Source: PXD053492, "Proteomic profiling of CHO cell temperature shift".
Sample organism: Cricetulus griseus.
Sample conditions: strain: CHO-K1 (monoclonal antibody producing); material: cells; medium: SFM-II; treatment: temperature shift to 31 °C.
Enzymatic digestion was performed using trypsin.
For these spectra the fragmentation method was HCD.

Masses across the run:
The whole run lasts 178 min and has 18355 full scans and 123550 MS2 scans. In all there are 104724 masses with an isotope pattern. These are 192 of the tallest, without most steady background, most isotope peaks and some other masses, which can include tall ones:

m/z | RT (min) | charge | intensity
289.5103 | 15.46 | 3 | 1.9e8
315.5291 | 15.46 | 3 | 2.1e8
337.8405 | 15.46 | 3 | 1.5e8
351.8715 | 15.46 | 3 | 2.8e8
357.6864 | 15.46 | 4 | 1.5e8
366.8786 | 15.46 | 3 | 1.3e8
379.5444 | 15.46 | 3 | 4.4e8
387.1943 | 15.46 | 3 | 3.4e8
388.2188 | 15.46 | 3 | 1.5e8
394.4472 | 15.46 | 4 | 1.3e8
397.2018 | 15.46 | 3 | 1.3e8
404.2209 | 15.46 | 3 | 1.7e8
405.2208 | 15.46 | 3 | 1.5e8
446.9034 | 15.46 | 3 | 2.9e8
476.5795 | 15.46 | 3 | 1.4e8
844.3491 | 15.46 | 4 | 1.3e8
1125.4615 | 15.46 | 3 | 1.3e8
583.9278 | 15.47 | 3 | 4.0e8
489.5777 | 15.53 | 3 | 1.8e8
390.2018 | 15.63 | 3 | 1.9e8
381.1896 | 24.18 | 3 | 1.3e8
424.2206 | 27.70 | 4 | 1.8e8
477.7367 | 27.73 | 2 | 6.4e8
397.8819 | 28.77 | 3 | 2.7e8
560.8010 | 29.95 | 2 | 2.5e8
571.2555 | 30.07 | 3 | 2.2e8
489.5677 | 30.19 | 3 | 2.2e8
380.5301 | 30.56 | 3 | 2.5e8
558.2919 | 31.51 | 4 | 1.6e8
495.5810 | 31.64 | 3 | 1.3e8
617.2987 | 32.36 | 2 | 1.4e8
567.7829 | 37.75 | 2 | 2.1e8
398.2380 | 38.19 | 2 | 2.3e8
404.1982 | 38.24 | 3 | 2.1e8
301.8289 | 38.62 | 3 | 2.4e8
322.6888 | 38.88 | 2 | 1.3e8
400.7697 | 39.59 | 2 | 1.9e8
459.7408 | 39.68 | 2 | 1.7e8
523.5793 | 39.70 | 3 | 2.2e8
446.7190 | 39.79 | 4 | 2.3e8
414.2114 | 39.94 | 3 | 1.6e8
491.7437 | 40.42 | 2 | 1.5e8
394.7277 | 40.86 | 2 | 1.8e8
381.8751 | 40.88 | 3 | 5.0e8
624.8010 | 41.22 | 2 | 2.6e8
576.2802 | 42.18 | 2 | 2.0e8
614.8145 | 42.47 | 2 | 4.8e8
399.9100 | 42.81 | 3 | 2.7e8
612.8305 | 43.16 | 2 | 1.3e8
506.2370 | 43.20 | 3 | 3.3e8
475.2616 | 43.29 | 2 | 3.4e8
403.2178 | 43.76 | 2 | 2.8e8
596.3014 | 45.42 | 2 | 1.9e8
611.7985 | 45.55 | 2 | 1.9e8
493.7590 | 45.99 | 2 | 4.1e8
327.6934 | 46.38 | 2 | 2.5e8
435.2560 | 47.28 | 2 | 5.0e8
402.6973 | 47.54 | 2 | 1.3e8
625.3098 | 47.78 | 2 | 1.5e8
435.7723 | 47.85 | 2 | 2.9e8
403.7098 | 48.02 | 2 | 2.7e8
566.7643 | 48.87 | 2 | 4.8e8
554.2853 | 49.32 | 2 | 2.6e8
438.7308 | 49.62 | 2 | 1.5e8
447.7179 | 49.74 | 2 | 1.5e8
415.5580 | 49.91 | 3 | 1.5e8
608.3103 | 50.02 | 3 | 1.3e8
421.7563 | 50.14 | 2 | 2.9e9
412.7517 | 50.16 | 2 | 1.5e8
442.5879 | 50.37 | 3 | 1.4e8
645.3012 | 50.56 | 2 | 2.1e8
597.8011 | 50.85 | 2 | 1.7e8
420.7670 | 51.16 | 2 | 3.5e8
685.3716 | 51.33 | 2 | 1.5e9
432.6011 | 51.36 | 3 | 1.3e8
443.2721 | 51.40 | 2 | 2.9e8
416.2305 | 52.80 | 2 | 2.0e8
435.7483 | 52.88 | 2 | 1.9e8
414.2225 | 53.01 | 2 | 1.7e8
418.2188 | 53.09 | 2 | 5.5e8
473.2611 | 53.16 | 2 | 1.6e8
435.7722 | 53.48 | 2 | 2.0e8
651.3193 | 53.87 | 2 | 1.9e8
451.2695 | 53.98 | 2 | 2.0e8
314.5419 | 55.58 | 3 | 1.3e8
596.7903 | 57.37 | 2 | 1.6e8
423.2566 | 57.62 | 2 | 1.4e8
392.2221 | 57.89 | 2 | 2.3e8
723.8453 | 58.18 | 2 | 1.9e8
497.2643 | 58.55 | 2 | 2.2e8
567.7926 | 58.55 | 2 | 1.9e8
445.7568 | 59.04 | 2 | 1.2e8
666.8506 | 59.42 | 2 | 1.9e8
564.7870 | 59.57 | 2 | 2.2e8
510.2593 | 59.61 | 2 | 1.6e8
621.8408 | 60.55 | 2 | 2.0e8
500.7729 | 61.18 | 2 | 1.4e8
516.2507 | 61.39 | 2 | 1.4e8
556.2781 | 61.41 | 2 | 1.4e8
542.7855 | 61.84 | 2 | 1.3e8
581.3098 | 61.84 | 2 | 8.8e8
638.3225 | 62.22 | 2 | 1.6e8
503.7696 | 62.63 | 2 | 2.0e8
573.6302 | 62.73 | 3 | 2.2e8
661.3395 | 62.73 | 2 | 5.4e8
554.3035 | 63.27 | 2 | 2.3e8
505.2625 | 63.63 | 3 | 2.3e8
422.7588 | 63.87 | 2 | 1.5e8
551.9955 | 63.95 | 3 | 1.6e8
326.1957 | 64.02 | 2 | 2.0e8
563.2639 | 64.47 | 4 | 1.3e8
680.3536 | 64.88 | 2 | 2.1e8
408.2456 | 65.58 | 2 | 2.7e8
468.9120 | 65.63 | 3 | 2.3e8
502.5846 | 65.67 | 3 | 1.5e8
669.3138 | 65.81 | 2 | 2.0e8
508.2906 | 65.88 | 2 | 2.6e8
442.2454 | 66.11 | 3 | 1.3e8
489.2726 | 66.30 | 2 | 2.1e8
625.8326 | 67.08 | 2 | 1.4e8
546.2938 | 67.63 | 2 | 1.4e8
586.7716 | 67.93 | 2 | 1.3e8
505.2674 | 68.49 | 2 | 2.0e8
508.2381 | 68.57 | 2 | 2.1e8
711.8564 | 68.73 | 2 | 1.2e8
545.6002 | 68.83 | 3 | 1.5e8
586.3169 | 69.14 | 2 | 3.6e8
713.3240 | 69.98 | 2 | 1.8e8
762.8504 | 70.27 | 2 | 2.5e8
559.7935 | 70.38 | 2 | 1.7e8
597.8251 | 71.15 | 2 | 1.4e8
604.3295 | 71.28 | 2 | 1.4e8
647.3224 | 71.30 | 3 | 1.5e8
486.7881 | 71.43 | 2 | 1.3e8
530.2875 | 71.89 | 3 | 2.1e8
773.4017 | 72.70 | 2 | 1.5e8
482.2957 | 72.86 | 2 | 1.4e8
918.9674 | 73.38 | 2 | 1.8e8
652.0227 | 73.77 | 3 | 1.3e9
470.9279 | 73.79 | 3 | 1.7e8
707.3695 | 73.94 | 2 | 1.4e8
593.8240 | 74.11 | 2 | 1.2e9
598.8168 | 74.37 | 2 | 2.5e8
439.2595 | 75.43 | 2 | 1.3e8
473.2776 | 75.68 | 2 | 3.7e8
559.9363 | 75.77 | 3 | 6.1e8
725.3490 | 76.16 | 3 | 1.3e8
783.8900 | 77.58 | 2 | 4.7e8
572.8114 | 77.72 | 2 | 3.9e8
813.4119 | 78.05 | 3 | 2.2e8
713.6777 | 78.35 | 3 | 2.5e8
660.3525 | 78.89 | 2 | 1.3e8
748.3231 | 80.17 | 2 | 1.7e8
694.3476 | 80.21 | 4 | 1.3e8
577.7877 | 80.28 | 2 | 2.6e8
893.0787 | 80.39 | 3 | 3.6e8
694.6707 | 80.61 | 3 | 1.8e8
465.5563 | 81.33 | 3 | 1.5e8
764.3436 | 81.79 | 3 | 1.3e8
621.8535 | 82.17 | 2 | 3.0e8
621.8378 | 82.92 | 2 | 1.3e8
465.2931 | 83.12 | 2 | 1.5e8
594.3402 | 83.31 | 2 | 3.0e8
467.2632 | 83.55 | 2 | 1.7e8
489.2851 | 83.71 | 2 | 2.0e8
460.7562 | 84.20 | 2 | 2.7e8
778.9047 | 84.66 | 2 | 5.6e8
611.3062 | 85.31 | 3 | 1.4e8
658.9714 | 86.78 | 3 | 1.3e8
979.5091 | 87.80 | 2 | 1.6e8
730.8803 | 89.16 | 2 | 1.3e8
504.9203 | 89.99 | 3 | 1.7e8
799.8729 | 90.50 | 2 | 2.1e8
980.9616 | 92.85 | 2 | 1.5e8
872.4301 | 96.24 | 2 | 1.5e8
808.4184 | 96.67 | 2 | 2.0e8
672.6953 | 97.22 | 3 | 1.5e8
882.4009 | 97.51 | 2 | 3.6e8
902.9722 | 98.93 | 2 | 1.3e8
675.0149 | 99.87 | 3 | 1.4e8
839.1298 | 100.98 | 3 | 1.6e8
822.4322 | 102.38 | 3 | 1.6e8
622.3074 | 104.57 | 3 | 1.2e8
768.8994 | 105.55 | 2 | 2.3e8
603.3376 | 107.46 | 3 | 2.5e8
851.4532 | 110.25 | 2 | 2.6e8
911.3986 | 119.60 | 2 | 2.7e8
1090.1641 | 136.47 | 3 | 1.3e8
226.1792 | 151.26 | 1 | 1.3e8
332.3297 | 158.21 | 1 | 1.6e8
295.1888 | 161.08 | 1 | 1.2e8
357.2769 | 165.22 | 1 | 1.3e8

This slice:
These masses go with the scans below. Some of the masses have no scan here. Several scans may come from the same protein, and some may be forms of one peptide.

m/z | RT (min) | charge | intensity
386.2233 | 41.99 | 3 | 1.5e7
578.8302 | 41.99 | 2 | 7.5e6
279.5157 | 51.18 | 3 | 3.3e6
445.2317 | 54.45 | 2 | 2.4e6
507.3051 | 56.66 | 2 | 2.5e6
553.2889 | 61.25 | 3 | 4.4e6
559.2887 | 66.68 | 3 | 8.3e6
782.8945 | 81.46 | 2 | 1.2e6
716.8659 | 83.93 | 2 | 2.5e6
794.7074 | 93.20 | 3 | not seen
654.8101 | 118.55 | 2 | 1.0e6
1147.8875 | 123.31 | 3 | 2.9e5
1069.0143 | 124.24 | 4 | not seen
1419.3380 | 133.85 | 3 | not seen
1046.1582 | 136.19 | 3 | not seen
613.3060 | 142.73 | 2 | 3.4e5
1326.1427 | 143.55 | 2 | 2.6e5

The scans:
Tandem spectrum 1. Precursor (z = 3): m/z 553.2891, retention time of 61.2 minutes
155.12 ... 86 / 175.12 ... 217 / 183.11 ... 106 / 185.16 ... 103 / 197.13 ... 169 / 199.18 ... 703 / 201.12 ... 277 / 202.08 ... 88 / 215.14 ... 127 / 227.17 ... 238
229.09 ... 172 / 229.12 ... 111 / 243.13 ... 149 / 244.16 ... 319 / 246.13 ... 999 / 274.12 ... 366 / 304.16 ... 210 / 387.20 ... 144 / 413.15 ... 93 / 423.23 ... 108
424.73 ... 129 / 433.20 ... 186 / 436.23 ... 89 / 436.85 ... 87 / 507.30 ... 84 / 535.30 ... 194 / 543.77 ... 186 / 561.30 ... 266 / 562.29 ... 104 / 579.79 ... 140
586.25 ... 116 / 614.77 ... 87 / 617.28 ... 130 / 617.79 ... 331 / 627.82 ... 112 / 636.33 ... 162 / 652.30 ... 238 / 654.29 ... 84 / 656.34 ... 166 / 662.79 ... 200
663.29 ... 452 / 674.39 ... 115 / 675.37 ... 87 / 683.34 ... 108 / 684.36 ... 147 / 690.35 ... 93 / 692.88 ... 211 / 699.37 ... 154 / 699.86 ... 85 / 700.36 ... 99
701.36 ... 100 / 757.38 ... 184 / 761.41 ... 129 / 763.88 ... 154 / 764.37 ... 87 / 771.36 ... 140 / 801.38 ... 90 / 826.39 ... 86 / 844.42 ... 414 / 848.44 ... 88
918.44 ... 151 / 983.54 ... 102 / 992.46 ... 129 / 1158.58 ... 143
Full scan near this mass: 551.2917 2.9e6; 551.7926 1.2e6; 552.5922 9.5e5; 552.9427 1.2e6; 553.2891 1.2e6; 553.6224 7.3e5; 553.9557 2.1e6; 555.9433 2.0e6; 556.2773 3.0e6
Candidate peptides:
#1 C[Carbamidomethyl]ILLSNLSTSSHTPK	near certain
Interpreted peaks:
mz,ion
244.16,y2
246.13,a2
274.12,b2
387.20,b3
579.79,y11++
627.82,y12-NH3++
636.33,y12++
656.34,y6
683.34,b6-H2O
684.36,y13-NH3++
692.88,y13++
701.36,b6
757.38,y7
826.39,y8-H2O
844.42,y8
1158.58,y11

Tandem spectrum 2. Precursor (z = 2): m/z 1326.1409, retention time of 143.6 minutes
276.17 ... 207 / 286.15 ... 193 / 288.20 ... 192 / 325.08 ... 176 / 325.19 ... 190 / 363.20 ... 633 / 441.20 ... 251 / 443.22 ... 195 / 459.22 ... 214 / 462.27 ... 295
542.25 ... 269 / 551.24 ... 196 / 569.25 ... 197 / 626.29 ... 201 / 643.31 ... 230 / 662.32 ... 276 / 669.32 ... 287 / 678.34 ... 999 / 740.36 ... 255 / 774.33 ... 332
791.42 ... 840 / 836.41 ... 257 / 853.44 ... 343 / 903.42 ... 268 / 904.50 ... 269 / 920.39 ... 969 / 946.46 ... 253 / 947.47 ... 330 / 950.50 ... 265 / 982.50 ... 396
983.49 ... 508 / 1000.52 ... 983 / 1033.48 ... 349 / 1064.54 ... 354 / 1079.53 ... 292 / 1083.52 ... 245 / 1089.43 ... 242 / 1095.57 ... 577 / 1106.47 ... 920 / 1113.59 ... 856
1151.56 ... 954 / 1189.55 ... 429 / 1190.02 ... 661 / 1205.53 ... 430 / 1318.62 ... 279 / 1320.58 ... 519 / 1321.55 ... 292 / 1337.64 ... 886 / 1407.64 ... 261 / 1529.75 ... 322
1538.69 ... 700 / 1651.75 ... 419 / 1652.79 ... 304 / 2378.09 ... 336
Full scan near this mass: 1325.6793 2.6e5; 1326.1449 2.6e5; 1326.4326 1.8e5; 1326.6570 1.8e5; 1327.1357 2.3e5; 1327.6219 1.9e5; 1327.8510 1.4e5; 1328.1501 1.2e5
Candidate peptides:
#1 ATLQDNPLFLPVEDTSYQWVDSL	toss-up
Interpreted peaks:
mz,ion
325.19,internal-NPL
626.29,b6-NH3
643.31,b6
740.36,b7
836.41,b8-NH3
853.44,b8
982.50,b9-H2O
983.49,b9-NH3
1000.52,b9
1095.57,b10-H2O
1113.59,b10
1538.69,y13
1651.75,y14

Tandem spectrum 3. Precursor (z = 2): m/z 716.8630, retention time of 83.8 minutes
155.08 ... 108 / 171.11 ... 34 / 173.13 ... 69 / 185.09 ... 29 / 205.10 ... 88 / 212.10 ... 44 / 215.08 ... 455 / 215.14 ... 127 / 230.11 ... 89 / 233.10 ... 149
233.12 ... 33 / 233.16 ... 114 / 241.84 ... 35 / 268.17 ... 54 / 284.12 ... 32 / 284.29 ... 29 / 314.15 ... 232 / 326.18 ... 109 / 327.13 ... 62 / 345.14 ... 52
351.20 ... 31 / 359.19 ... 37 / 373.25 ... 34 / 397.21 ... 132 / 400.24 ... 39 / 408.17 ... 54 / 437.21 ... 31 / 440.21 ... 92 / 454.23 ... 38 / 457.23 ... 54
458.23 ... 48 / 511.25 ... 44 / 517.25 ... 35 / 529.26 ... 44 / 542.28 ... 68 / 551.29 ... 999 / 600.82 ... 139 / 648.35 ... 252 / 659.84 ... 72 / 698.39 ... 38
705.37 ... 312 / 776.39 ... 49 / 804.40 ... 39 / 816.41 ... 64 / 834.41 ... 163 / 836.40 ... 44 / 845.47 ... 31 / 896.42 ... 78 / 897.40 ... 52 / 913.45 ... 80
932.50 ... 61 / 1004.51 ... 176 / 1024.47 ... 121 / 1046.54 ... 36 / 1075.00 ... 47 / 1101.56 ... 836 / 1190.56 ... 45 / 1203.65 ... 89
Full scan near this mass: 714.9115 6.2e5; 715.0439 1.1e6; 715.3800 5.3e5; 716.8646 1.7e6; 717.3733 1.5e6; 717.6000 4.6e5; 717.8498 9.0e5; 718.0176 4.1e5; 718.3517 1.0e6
Candidate peptides:
#1 MTVPGLEGPPQHGL	near certain
Interpreted peaks:
mz,ion
155.08,internal-PG
171.11,y2-H2O
205.10,a2
215.08,b2-H2O
233.10,b2
268.17,internal-PGL
284.12,internal-EGP
314.15,b3-H2O
326.18,y3
397.21,internal-PGLE
437.21,y4-NH3
454.23,internal-PGLEG
517.25,internal-PPQHG
542.28,y11-H2O++
551.29,y5
600.82,y12++
648.35,y6
705.37,y7
834.41,y8
1004.51,y10
1101.56,y11

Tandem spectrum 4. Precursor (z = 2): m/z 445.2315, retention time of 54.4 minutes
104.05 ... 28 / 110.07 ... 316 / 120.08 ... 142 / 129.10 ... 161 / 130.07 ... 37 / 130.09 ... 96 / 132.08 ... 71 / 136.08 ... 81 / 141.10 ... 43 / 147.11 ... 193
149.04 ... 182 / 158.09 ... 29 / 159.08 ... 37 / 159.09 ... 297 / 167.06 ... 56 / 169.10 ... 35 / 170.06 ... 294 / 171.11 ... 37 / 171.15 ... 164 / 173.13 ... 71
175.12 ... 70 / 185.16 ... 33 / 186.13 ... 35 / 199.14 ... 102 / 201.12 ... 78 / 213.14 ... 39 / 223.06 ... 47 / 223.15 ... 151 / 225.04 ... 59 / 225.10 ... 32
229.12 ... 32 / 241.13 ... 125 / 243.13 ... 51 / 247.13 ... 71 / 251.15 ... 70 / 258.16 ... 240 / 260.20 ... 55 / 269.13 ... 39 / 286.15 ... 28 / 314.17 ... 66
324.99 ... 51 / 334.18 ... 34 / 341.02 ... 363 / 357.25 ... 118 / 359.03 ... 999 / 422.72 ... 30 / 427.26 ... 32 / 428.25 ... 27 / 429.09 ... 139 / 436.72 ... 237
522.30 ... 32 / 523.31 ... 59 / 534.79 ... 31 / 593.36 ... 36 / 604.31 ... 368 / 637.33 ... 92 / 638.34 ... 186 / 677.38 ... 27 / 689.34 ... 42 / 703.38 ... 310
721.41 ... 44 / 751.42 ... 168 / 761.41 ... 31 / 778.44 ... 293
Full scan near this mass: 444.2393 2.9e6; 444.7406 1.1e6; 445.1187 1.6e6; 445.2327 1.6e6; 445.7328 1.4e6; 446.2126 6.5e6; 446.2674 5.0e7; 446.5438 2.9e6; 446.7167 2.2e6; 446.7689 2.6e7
Candidate peptides:
#1 WVC[Carbamidomethyl]SPLK	near certain
Interpreted peaks:
mz,ion
129.10,y1-H2O
130.09,y1-NH3
147.11,y1
159.09,imm(W)
258.16,a2
260.20,y2
286.15,b2
357.25,y3
427.26,y4-NH3
436.72,p-NH3++
604.31,y5
703.38,y6

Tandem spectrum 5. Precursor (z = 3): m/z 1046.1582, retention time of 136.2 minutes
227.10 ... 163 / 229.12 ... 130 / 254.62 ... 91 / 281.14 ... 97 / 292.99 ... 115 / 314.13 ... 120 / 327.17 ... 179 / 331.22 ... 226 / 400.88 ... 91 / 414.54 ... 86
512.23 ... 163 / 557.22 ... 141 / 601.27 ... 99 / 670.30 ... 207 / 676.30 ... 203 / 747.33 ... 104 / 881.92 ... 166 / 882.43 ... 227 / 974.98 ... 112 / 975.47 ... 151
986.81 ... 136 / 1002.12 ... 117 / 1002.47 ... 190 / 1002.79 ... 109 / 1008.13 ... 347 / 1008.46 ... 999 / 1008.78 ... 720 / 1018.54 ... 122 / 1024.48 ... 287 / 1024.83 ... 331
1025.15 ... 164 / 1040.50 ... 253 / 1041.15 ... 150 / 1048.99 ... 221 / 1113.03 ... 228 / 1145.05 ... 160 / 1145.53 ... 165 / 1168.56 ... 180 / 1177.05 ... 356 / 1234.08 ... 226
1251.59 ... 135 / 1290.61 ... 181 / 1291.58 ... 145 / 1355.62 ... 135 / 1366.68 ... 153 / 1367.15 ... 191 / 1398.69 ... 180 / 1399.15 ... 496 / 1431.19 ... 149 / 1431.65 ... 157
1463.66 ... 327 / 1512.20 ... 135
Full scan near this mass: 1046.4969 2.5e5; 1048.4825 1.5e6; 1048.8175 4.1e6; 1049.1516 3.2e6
Candidate peptides:
#1 LPESENLQEFWANLIGGVDM[Oxidation]VTDDDRR picked at isotope +1	toss-up
#2 LPESENLQEFWAN[Deamidated]LIGGVDM[Oxidation]VTDDDRR	long shot
#3 LPESENLQ[Deamidated]EFWANLIGGVDM[Oxidation]VTDDDRR	long shot
#4 LPESEN[Deamidated]LQEFWANLIGGVDM[Oxidation]VTDDDRR	long shot
Interpreted peaks, taking the likeliest candidate:
mz,ion
281.14,y4++
314.13,internal-PES
331.22,y2
512.23,y8++
557.22,internal-PESEN
670.30,b6
676.30,y5
881.92,y16++
882.43,y16++ isotope
974.98,y17++
1008.13,y26+++
1008.46,y26+++ isotope
1040.50,b9
1113.03,y19++
1145.05,y20-CH4SO++
1168.56,y20-NH3++
1177.05,y20++
1290.61,y22++
1355.62,b11-H2O

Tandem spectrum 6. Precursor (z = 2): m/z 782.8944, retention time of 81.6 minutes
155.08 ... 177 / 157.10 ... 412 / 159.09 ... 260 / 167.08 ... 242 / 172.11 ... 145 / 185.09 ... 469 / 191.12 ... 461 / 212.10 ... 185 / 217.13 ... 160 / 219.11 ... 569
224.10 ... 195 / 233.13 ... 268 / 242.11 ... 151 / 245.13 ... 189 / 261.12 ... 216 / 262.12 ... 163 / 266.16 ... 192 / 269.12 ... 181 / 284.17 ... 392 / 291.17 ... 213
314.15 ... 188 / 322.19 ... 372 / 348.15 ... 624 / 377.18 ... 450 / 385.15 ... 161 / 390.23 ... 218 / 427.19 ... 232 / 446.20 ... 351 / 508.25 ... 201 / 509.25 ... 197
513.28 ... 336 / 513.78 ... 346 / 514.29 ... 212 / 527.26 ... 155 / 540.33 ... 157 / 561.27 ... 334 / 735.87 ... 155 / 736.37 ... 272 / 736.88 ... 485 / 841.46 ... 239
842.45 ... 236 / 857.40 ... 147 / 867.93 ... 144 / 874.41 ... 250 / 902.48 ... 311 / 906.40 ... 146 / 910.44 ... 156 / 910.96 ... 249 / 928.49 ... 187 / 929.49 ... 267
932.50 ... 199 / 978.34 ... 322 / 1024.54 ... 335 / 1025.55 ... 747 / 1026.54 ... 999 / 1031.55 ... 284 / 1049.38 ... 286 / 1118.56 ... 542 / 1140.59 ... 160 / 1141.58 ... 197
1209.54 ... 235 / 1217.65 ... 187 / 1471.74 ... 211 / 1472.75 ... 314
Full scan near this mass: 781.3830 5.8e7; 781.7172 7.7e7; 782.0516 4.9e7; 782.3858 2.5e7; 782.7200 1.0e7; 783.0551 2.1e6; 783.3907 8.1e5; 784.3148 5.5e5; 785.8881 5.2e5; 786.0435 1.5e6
Candidate peptides:
#1 AFEVSEN[Deamidated]GNLIVSGK	likely
#2 AFEVSENGN[Deamidated]LIVSGK	long shot
Same sequence; the site is what is uncertain.
Interpreted peaks, taking the likeliest candidate:
mz,ion
191.12,a2
219.11,b2
291.17,y3
348.15,b3
390.23,y4
902.48,y9
1031.55,y10
1118.56,y11
1217.65,y12

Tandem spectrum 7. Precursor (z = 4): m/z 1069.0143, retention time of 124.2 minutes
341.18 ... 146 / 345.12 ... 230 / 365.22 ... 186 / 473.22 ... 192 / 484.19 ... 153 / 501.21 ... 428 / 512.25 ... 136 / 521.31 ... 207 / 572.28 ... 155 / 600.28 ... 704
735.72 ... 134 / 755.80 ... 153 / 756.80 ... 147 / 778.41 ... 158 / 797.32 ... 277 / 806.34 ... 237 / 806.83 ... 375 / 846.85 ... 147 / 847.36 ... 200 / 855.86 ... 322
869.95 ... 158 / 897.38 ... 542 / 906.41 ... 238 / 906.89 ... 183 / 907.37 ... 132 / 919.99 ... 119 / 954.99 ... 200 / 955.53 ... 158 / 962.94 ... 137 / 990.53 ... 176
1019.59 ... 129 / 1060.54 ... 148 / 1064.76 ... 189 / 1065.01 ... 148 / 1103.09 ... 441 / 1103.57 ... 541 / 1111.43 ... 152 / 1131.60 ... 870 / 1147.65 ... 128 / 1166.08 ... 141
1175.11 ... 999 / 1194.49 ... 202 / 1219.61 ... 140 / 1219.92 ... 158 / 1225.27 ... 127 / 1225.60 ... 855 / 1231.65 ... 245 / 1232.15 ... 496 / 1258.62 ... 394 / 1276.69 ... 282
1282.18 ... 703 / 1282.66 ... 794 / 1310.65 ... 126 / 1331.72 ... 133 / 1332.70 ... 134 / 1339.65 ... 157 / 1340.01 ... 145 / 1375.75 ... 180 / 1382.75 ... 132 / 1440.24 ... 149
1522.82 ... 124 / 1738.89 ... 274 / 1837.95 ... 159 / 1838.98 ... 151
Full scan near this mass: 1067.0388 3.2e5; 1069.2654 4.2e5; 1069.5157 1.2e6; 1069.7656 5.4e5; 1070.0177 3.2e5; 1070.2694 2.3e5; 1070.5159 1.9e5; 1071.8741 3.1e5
Candidate peptides:
#1 C[Carbamidomethyl]PSGVVPAC[Carbamidomethyl]HNSEDTVTISGPQAAVSEFVEQLKQEGVFAK	near certain
Interpreted peaks:
mz,ion
341.18,internal-PSGV
345.12,b3
365.22,y3
473.22,a5
501.21,b5
521.31,y5
572.28,a6
600.28,b6
735.72,y20+++
755.80,b14++
778.41,y7
797.32,b15-H2O++
806.34,b15++
846.85,b16-H2O++
847.36,b16-NH3++
855.86,b16++
869.95,y15++
897.38,b17-H2O++
962.94,b18++
990.53,y18++
1019.59,y9
1064.76,p-NH3++++
1065.01,p-NH3++++ isotope
1103.09,y20++
1131.60,y21++
1147.65,y10
1166.08,y22-H2O++
1175.11,y22++
1225.27,y34+++
1231.65,y23++
1232.15,y23++ isotope
1276.69,y11
1282.18,y24++
1331.72,y25++
1375.75,y12
1522.82,y13
1738.89,y15
1837.95,y16

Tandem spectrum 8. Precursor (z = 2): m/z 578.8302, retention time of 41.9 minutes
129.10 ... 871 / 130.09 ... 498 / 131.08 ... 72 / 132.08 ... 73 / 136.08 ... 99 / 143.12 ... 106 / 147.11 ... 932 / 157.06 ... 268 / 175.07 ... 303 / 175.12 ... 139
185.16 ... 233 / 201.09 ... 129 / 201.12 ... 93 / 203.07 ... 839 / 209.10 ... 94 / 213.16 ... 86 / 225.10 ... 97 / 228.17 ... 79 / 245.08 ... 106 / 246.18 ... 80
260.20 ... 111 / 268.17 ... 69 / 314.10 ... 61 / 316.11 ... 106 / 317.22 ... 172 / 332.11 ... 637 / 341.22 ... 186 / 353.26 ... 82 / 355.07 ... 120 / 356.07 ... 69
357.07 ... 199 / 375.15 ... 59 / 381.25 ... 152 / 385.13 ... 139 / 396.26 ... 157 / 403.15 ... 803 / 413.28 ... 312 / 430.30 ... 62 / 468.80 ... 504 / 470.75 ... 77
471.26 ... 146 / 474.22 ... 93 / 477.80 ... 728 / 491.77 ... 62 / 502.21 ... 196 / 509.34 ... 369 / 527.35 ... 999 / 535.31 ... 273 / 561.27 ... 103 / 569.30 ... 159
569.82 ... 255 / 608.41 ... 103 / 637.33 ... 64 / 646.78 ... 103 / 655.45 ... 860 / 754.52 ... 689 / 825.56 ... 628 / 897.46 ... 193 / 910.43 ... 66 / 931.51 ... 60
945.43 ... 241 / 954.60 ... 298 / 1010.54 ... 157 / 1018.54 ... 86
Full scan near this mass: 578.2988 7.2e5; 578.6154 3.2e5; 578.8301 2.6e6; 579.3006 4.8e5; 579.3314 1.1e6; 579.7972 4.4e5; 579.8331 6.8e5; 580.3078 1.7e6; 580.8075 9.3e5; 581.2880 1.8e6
Candidate peptides:
#1 SDEAVKPLGIK	near certain
Interpreted peaks:
mz,ion
129.10,y1-H2O
130.09,y1-NH3
147.11,y1
175.07,a2
201.09,internal-EA
203.07,b2
228.17,internal-VK
245.08,internal-DE
260.20,y2
268.17,internal-PLG
314.10,b3-H2O
316.11,internal-DEA
317.22,y3
332.11,b3
381.25,internal-PLGI
385.13,b4-H2O
396.26,internal-AVKP
403.15,b4
413.28,y8++
430.30,y4
468.80,y9-H2O++
474.22,a5
477.80,y9++
502.21,b5
527.35,y5
535.31,y10++
655.45,y6
754.52,y7
825.56,y8
897.46,b9
954.60,y9
1010.54,b10

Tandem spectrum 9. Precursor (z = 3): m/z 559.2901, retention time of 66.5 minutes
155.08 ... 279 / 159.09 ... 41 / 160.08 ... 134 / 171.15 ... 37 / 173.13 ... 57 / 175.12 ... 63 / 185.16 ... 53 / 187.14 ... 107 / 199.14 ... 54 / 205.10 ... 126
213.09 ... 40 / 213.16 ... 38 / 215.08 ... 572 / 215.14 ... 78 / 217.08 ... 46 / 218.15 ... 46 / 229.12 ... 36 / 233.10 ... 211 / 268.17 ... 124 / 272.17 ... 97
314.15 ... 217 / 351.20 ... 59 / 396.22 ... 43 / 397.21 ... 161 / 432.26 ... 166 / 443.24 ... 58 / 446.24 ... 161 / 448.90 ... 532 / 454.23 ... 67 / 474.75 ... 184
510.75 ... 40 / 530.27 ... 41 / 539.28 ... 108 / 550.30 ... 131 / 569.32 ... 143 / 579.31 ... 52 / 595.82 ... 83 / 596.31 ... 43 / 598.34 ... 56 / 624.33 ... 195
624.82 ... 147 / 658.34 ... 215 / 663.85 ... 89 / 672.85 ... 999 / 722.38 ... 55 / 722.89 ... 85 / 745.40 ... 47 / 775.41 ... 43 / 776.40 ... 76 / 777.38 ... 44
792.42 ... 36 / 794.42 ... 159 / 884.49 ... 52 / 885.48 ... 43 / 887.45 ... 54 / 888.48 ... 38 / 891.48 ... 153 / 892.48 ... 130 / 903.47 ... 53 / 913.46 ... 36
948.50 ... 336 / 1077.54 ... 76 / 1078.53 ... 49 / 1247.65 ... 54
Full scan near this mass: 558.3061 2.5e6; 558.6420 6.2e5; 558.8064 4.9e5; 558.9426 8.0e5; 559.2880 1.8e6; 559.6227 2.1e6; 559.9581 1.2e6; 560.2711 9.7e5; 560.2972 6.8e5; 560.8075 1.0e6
Against scan 3, this peptide measures about 243.14 Da heavier. Shared peaks include that scan's b2. Shifted by that mass: that scan's y3 to 569.32 (y5 here), y5 to 794.42 (y7 here), y6 to 891.48 (y8 here), y7 to 948.50 (y9 here), y8 to 1077.54 (y10 here).
Candidate peptides:
#1 MTVPGLEGPPQHGLSR	near certain
Interpreted peaks:
mz,ion
155.08,internal-PG
175.12,y1
205.10,a2
215.08,b2-H2O
233.10,b2
268.17,internal-PGL
314.15,b3-H2O
397.21,internal-PGLE
432.26,y4
446.24,y8++
448.90,y13+++
474.75,y9++
530.27,y10-H2O++
539.28,y10++
569.32,y5
595.82,y11++
624.33,y12++
663.85,y13-H2O++
672.85,y13++
722.38,y14++
722.89,y14++ isotope
794.42,y7
891.48,y8
948.50,y9
1077.54,y10
1247.65,y12

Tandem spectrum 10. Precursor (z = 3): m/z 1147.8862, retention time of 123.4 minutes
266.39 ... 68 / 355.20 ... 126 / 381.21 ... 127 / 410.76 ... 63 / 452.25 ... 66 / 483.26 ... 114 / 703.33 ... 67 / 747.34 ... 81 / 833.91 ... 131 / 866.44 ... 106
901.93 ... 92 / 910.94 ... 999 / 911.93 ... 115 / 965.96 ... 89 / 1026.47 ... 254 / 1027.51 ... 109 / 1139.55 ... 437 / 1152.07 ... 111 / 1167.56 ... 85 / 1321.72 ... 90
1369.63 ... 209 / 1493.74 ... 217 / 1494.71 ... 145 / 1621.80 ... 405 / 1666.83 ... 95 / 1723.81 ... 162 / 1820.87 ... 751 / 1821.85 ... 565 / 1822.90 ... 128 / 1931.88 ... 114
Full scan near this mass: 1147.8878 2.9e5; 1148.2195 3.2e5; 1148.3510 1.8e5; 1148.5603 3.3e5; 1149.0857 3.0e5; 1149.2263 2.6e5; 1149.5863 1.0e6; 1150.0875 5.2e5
Candidate peptides:
#1 GHSLGETLAC[Carbamidomethyl]LPSAVQPGPSLSQEEWESLFSK	very likely
Interpreted peaks:
mz,ion
355.20,internal-PSAV
381.21,y3
452.25,internal-PGPSL
483.26,internal-PSAVQ
833.91,y14++
866.44,b9
901.93,y16-H2O++
910.94,y16++
965.96,y17-H2O++
1026.47,b10
1139.55,b11
1152.07,y21++
1369.63,y11
1493.74,b15
1621.80,b16
1723.81,y15
1820.87,y16
1931.88,y17-NH3

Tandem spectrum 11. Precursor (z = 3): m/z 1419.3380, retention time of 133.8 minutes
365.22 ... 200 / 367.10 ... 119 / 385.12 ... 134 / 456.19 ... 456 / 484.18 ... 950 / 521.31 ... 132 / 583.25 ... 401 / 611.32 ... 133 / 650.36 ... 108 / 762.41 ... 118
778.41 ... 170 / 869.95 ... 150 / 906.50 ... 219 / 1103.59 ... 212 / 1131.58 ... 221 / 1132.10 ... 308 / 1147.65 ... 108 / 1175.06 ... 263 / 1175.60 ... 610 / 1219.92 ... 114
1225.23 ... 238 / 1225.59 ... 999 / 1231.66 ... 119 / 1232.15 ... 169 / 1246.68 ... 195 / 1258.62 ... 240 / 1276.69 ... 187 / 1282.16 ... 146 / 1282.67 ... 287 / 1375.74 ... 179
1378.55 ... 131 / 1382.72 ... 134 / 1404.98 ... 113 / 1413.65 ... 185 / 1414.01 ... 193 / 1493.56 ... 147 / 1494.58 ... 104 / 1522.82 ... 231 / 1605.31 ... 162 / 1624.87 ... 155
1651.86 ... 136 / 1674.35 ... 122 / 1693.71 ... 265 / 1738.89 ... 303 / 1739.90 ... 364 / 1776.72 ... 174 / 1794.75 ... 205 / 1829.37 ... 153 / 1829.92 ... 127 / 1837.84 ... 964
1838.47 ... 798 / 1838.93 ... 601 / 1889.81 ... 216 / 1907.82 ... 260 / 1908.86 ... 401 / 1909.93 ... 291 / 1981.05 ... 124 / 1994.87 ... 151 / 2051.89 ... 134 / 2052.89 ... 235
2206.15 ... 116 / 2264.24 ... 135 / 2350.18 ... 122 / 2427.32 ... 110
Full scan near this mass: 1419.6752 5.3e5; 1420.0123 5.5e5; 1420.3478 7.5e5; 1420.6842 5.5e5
Against scan 7, the neutral mass is about 17.04 Da lighter. The peaks in common include scan 7's y11, y12, y13, y15, y15++, y21++, y23++ and y24++. Moved by the same mass: scan 7's b5 to 484.18, b6 to 583.25.
Candidate peptides:
#1 C[Pyro-carbamidomethyl]PSGVVPAC[Carbamidomethyl]HNSEDTVTISGPQAAVSEFVEQLKQEGVFAK	likely
Interpreted peaks:
mz,ion
365.22,y3
367.10,b4-H2O
385.12,b4
456.19,a5
484.18,b5
521.31,y5
583.25,b6
650.36,y6
778.41,y7
869.95,y15++
906.50,y8
1131.58,y21++
1147.65,y10
1231.66,y23++
1276.69,y11
1282.16,y24++
1282.67,y24++ isotope
1375.74,y12
1378.55,b13
1413.65,p-NH3+++
1493.56,b14
1522.82,y13
1651.86,y14
1693.71,b16
1738.89,y15
1739.90,y15 isotope
1776.72,b17-H2O
1794.75,b17
1889.81,b18-H2O
1907.82,b18
1994.87,b19
2051.89,b20
2052.89,b20 isotope

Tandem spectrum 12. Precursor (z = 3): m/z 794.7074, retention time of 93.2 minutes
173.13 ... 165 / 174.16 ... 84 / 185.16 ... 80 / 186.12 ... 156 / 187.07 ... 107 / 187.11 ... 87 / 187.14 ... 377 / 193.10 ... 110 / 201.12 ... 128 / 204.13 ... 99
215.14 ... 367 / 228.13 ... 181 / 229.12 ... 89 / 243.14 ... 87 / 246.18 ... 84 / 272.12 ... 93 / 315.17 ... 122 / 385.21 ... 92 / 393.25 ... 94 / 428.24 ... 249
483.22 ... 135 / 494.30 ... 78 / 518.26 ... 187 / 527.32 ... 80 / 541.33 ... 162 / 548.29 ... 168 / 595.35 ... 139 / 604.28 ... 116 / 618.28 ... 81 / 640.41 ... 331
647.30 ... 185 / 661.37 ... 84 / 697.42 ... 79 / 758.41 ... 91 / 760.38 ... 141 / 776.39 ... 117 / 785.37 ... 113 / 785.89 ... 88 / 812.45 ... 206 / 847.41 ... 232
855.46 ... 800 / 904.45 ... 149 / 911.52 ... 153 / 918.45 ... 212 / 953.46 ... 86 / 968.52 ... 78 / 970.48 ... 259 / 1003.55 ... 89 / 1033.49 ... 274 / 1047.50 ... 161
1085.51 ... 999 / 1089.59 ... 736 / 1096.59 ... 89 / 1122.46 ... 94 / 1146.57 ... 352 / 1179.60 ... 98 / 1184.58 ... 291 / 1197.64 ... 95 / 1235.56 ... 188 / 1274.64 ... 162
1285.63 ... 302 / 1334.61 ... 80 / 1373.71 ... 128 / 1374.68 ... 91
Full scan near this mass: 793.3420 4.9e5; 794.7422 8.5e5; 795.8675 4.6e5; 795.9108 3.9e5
Candidate peptides:
#1 GYDYGPHFQGIVEASLEGEQGK picked at isotope +1	very likely
Interpreted peaks:
mz,ion
186.12,y2-H2O
187.11,y2-NH3
193.10,a2
204.13,y2
315.17,y3-NH3
518.26,y5
618.28,b11++
647.30,y6
760.38,y7
847.41,y8
904.45,y17-H2O++
918.45,y9
1047.50,y10
1122.46,b10
1146.57,y11
1235.56,b11
1334.61,b12

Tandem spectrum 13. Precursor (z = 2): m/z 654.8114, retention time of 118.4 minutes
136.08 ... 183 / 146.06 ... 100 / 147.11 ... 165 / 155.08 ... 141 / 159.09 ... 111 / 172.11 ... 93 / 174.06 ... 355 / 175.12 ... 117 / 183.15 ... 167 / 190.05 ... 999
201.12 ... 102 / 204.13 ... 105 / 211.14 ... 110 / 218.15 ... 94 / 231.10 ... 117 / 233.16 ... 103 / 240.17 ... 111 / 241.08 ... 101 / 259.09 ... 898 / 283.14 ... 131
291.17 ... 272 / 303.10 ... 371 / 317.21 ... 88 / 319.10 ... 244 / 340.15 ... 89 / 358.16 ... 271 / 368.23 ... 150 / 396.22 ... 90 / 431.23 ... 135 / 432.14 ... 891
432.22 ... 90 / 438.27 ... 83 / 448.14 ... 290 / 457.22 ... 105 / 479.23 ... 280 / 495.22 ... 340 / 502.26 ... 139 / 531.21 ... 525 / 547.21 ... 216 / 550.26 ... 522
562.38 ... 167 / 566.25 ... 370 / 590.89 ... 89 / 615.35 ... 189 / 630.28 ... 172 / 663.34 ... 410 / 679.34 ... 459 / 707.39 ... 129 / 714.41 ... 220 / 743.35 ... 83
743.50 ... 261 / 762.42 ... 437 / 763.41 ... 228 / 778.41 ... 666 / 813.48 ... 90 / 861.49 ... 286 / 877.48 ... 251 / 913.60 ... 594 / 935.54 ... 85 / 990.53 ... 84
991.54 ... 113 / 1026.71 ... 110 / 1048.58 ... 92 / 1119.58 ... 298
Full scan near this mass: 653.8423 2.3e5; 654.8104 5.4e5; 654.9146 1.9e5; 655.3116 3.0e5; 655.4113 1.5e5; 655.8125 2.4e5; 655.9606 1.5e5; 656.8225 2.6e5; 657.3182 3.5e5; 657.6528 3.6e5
Candidate peptides:
#1 [Acetyl]-MEEVVIAGM[Oxidation]SGK	likely
#2 [Acetyl]-M[Oxidation]EEVVIAGMSGK	long shot
Same sequence; the site is what is uncertain.
Interpreted peaks, taking the likeliest candidate:
mz,ion
146.06,a1
147.11,y1
174.06,b1
204.13,y2
291.17,y3
303.10,b2
340.15,internal-EEV-H2O
358.16,internal-EEV
431.23,y5-CH4SO
432.14,b3
457.22,internal-EEVV
495.22,y5
502.26,y6-CH4SO
531.21,b4
566.25,y6
615.35,y7-CH4SO
630.28,b5
679.34,y7
714.41,y8-CH4SO
743.35,b6
778.41,y8
813.48,y9-CH4SO
877.48,y9

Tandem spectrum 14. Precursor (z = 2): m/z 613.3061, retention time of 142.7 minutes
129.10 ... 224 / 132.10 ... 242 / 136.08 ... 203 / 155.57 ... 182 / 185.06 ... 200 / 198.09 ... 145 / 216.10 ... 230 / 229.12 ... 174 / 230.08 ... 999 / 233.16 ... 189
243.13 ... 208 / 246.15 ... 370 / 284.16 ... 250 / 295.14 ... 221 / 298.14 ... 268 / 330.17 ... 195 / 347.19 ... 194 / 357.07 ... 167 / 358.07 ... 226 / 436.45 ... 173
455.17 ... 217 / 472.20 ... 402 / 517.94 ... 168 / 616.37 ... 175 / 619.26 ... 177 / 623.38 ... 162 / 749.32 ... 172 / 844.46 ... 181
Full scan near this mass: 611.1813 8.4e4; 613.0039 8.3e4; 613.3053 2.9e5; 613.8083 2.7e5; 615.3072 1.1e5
Candidate peptides:
#1 DNLEFFLTNL	near certain
Interpreted peaks:
mz,ion
132.10,y1
198.09,internal-TN-H2O
216.10,internal-TN
229.12,y2-NH3
230.08,b2
243.13,internal-LE
246.15,y2
295.14,internal-FF
330.17,y3-NH3
347.19,y3
455.17,b4-NH3
472.20,b4
619.26,b5
749.32,b6-NH3

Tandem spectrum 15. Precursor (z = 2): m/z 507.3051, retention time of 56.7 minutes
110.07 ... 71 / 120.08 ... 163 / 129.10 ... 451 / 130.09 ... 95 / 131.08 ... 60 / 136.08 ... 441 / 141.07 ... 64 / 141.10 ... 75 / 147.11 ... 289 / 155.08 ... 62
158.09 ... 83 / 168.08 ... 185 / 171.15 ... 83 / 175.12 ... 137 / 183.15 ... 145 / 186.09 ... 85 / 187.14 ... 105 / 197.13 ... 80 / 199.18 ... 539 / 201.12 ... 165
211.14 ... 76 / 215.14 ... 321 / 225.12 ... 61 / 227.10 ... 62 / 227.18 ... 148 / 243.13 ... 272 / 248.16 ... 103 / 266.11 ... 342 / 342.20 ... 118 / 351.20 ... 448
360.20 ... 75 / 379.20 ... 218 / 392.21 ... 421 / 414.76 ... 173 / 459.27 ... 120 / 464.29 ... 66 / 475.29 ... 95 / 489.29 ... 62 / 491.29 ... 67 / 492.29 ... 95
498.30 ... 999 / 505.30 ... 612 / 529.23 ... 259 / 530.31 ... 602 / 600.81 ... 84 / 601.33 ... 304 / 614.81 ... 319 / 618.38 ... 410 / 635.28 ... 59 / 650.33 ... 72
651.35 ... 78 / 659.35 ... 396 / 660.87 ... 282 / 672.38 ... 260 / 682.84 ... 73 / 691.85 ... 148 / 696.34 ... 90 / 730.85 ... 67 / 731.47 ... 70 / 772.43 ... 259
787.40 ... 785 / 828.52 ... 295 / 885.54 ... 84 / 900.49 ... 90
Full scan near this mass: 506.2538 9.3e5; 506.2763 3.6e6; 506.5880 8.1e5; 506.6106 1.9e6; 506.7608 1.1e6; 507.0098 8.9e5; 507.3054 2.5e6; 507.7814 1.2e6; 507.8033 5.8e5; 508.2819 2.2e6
Candidate peptides:
#1 QGPLLIGSTK	very likely
Interpreted peaks:
mz,ion
129.10,y1-H2O
130.09,y1-NH3
147.11,y1
158.09,a2
168.08,b2-H2O
186.09,b2
248.16,y2
266.11,b3-NH3
379.20,b4-NH3
392.21,y4
414.76,y8++
491.29,b5-H2O
492.29,b5-NH3
498.30,p-H2O++
505.30,y5
618.38,y6
731.47,y7
828.52,y8
885.54,y9
Probably mixed in: ELLEAVNAR, 2+, precursor 507.78. Ions: y1 175.12, b2 243.13, y3 360.20, y4 459.27, y5 530.31, y6 659.35, y7 772.43

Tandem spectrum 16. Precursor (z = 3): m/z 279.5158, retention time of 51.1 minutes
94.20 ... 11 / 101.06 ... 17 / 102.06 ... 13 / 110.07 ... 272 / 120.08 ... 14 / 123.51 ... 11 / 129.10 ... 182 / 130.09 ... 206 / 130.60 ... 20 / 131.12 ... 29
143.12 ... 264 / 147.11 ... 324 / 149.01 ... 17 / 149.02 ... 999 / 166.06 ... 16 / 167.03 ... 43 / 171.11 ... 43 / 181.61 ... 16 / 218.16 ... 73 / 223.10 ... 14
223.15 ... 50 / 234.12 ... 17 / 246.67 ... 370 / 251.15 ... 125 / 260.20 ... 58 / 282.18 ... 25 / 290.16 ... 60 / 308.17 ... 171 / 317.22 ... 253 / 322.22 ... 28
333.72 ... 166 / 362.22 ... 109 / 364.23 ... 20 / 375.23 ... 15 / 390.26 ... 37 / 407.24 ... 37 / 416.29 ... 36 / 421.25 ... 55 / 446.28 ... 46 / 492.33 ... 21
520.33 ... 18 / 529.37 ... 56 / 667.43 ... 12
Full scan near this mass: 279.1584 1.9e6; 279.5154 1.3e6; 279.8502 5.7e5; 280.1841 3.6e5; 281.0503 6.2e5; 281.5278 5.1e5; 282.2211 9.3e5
Candidate peptides:
#1 GLHLVGLK	near certain
Interpreted peaks:
mz,ion
110.07,imm(H)
129.10,y1-H2O
130.09,y1-NH3
130.60,y2++
143.12,a2
147.11,y1
171.11,b2
223.15,internal-LH-CO
251.15,internal-LH
260.20,y2
290.16,b3-H2O
308.17,b3
317.22,y3
333.72,y6++
364.23,internal-LHL
390.26,y7++
407.24,internal-HLVG
416.29,y4
421.25,b4
492.33,a5
520.33,b5
529.37,y5

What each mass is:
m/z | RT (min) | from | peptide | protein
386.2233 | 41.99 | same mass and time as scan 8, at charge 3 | SDEAVKPLGIK | Fasn
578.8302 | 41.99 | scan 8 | SDEAVKPLGIK | Fasn
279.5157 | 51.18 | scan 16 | GLHLVGLK | Fasn
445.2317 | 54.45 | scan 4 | WVC[Carbamidomethyl]SPLK | Fasn
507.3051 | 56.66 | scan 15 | QGPLLIGSTK | Fasn
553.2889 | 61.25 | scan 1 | C[Carbamidomethyl]ILLSNLSTSSHTPK | Fasn
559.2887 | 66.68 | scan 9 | MTVPGLEGPPQHGLSR | Fasn
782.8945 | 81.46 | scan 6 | AFEVSEN[Deamidated]GNLIVSGK (site uncertain) | Fasn
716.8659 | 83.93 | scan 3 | MTVPGLEGPPQHGL | Fasn
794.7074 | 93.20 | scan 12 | GYDYGPHFQGIVEASLEGEQGK picked at isotope +1 | Fasn
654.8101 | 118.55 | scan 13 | [Acetyl]-MEEVVIAGM[Oxidation]SGK (site uncertain) | Fasn
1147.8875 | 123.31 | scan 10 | GHSLGETLAC[Carbamidomethyl]LPSAVQPGPSLSQEEWESLFSK | Fasn
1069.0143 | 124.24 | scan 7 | C[Carbamidomethyl]PSGVVPAC[Carbamidomethyl]HNSEDTVTISGPQAAVSEFVEQLKQEGVFAK | Fasn
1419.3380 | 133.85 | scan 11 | C[Pyro-carbamidomethyl]PSGVVPAC[Carbamidomethyl]HNSEDTVTISGPQAAVSEFVEQLKQEGVFAK (uncertain) | Fasn, if the peptide is right
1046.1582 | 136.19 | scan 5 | LPESENLQEFWANLIGGVDM[Oxidation]VTDDDRR picked at isotope +1 (only a guess) | Fasn, if the peptide is right
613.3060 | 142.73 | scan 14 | DNLEFFLTNL | Fasn
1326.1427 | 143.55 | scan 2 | ATLQDNPLFLPVEDTSYQWVDSL (uncertain) | Fasn, if the peptide is right

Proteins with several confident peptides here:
- Scans 1, 3, 4, 6, 7, 8, 9, 10, 12, 13, 14, 15 and 16: 13 peptides of Fatty acid synthase (Fasn, G3GXD7). These scans cover residues 1-12, 317-326, 523-533, 634-673, 791-800, 943-957, 999-1020, 1160-1175, 1345-1376, 1378-1385, 1463-1477 and 1538-1544 of its 2503 residues. Scans 2, 5 and 11 may belong here too.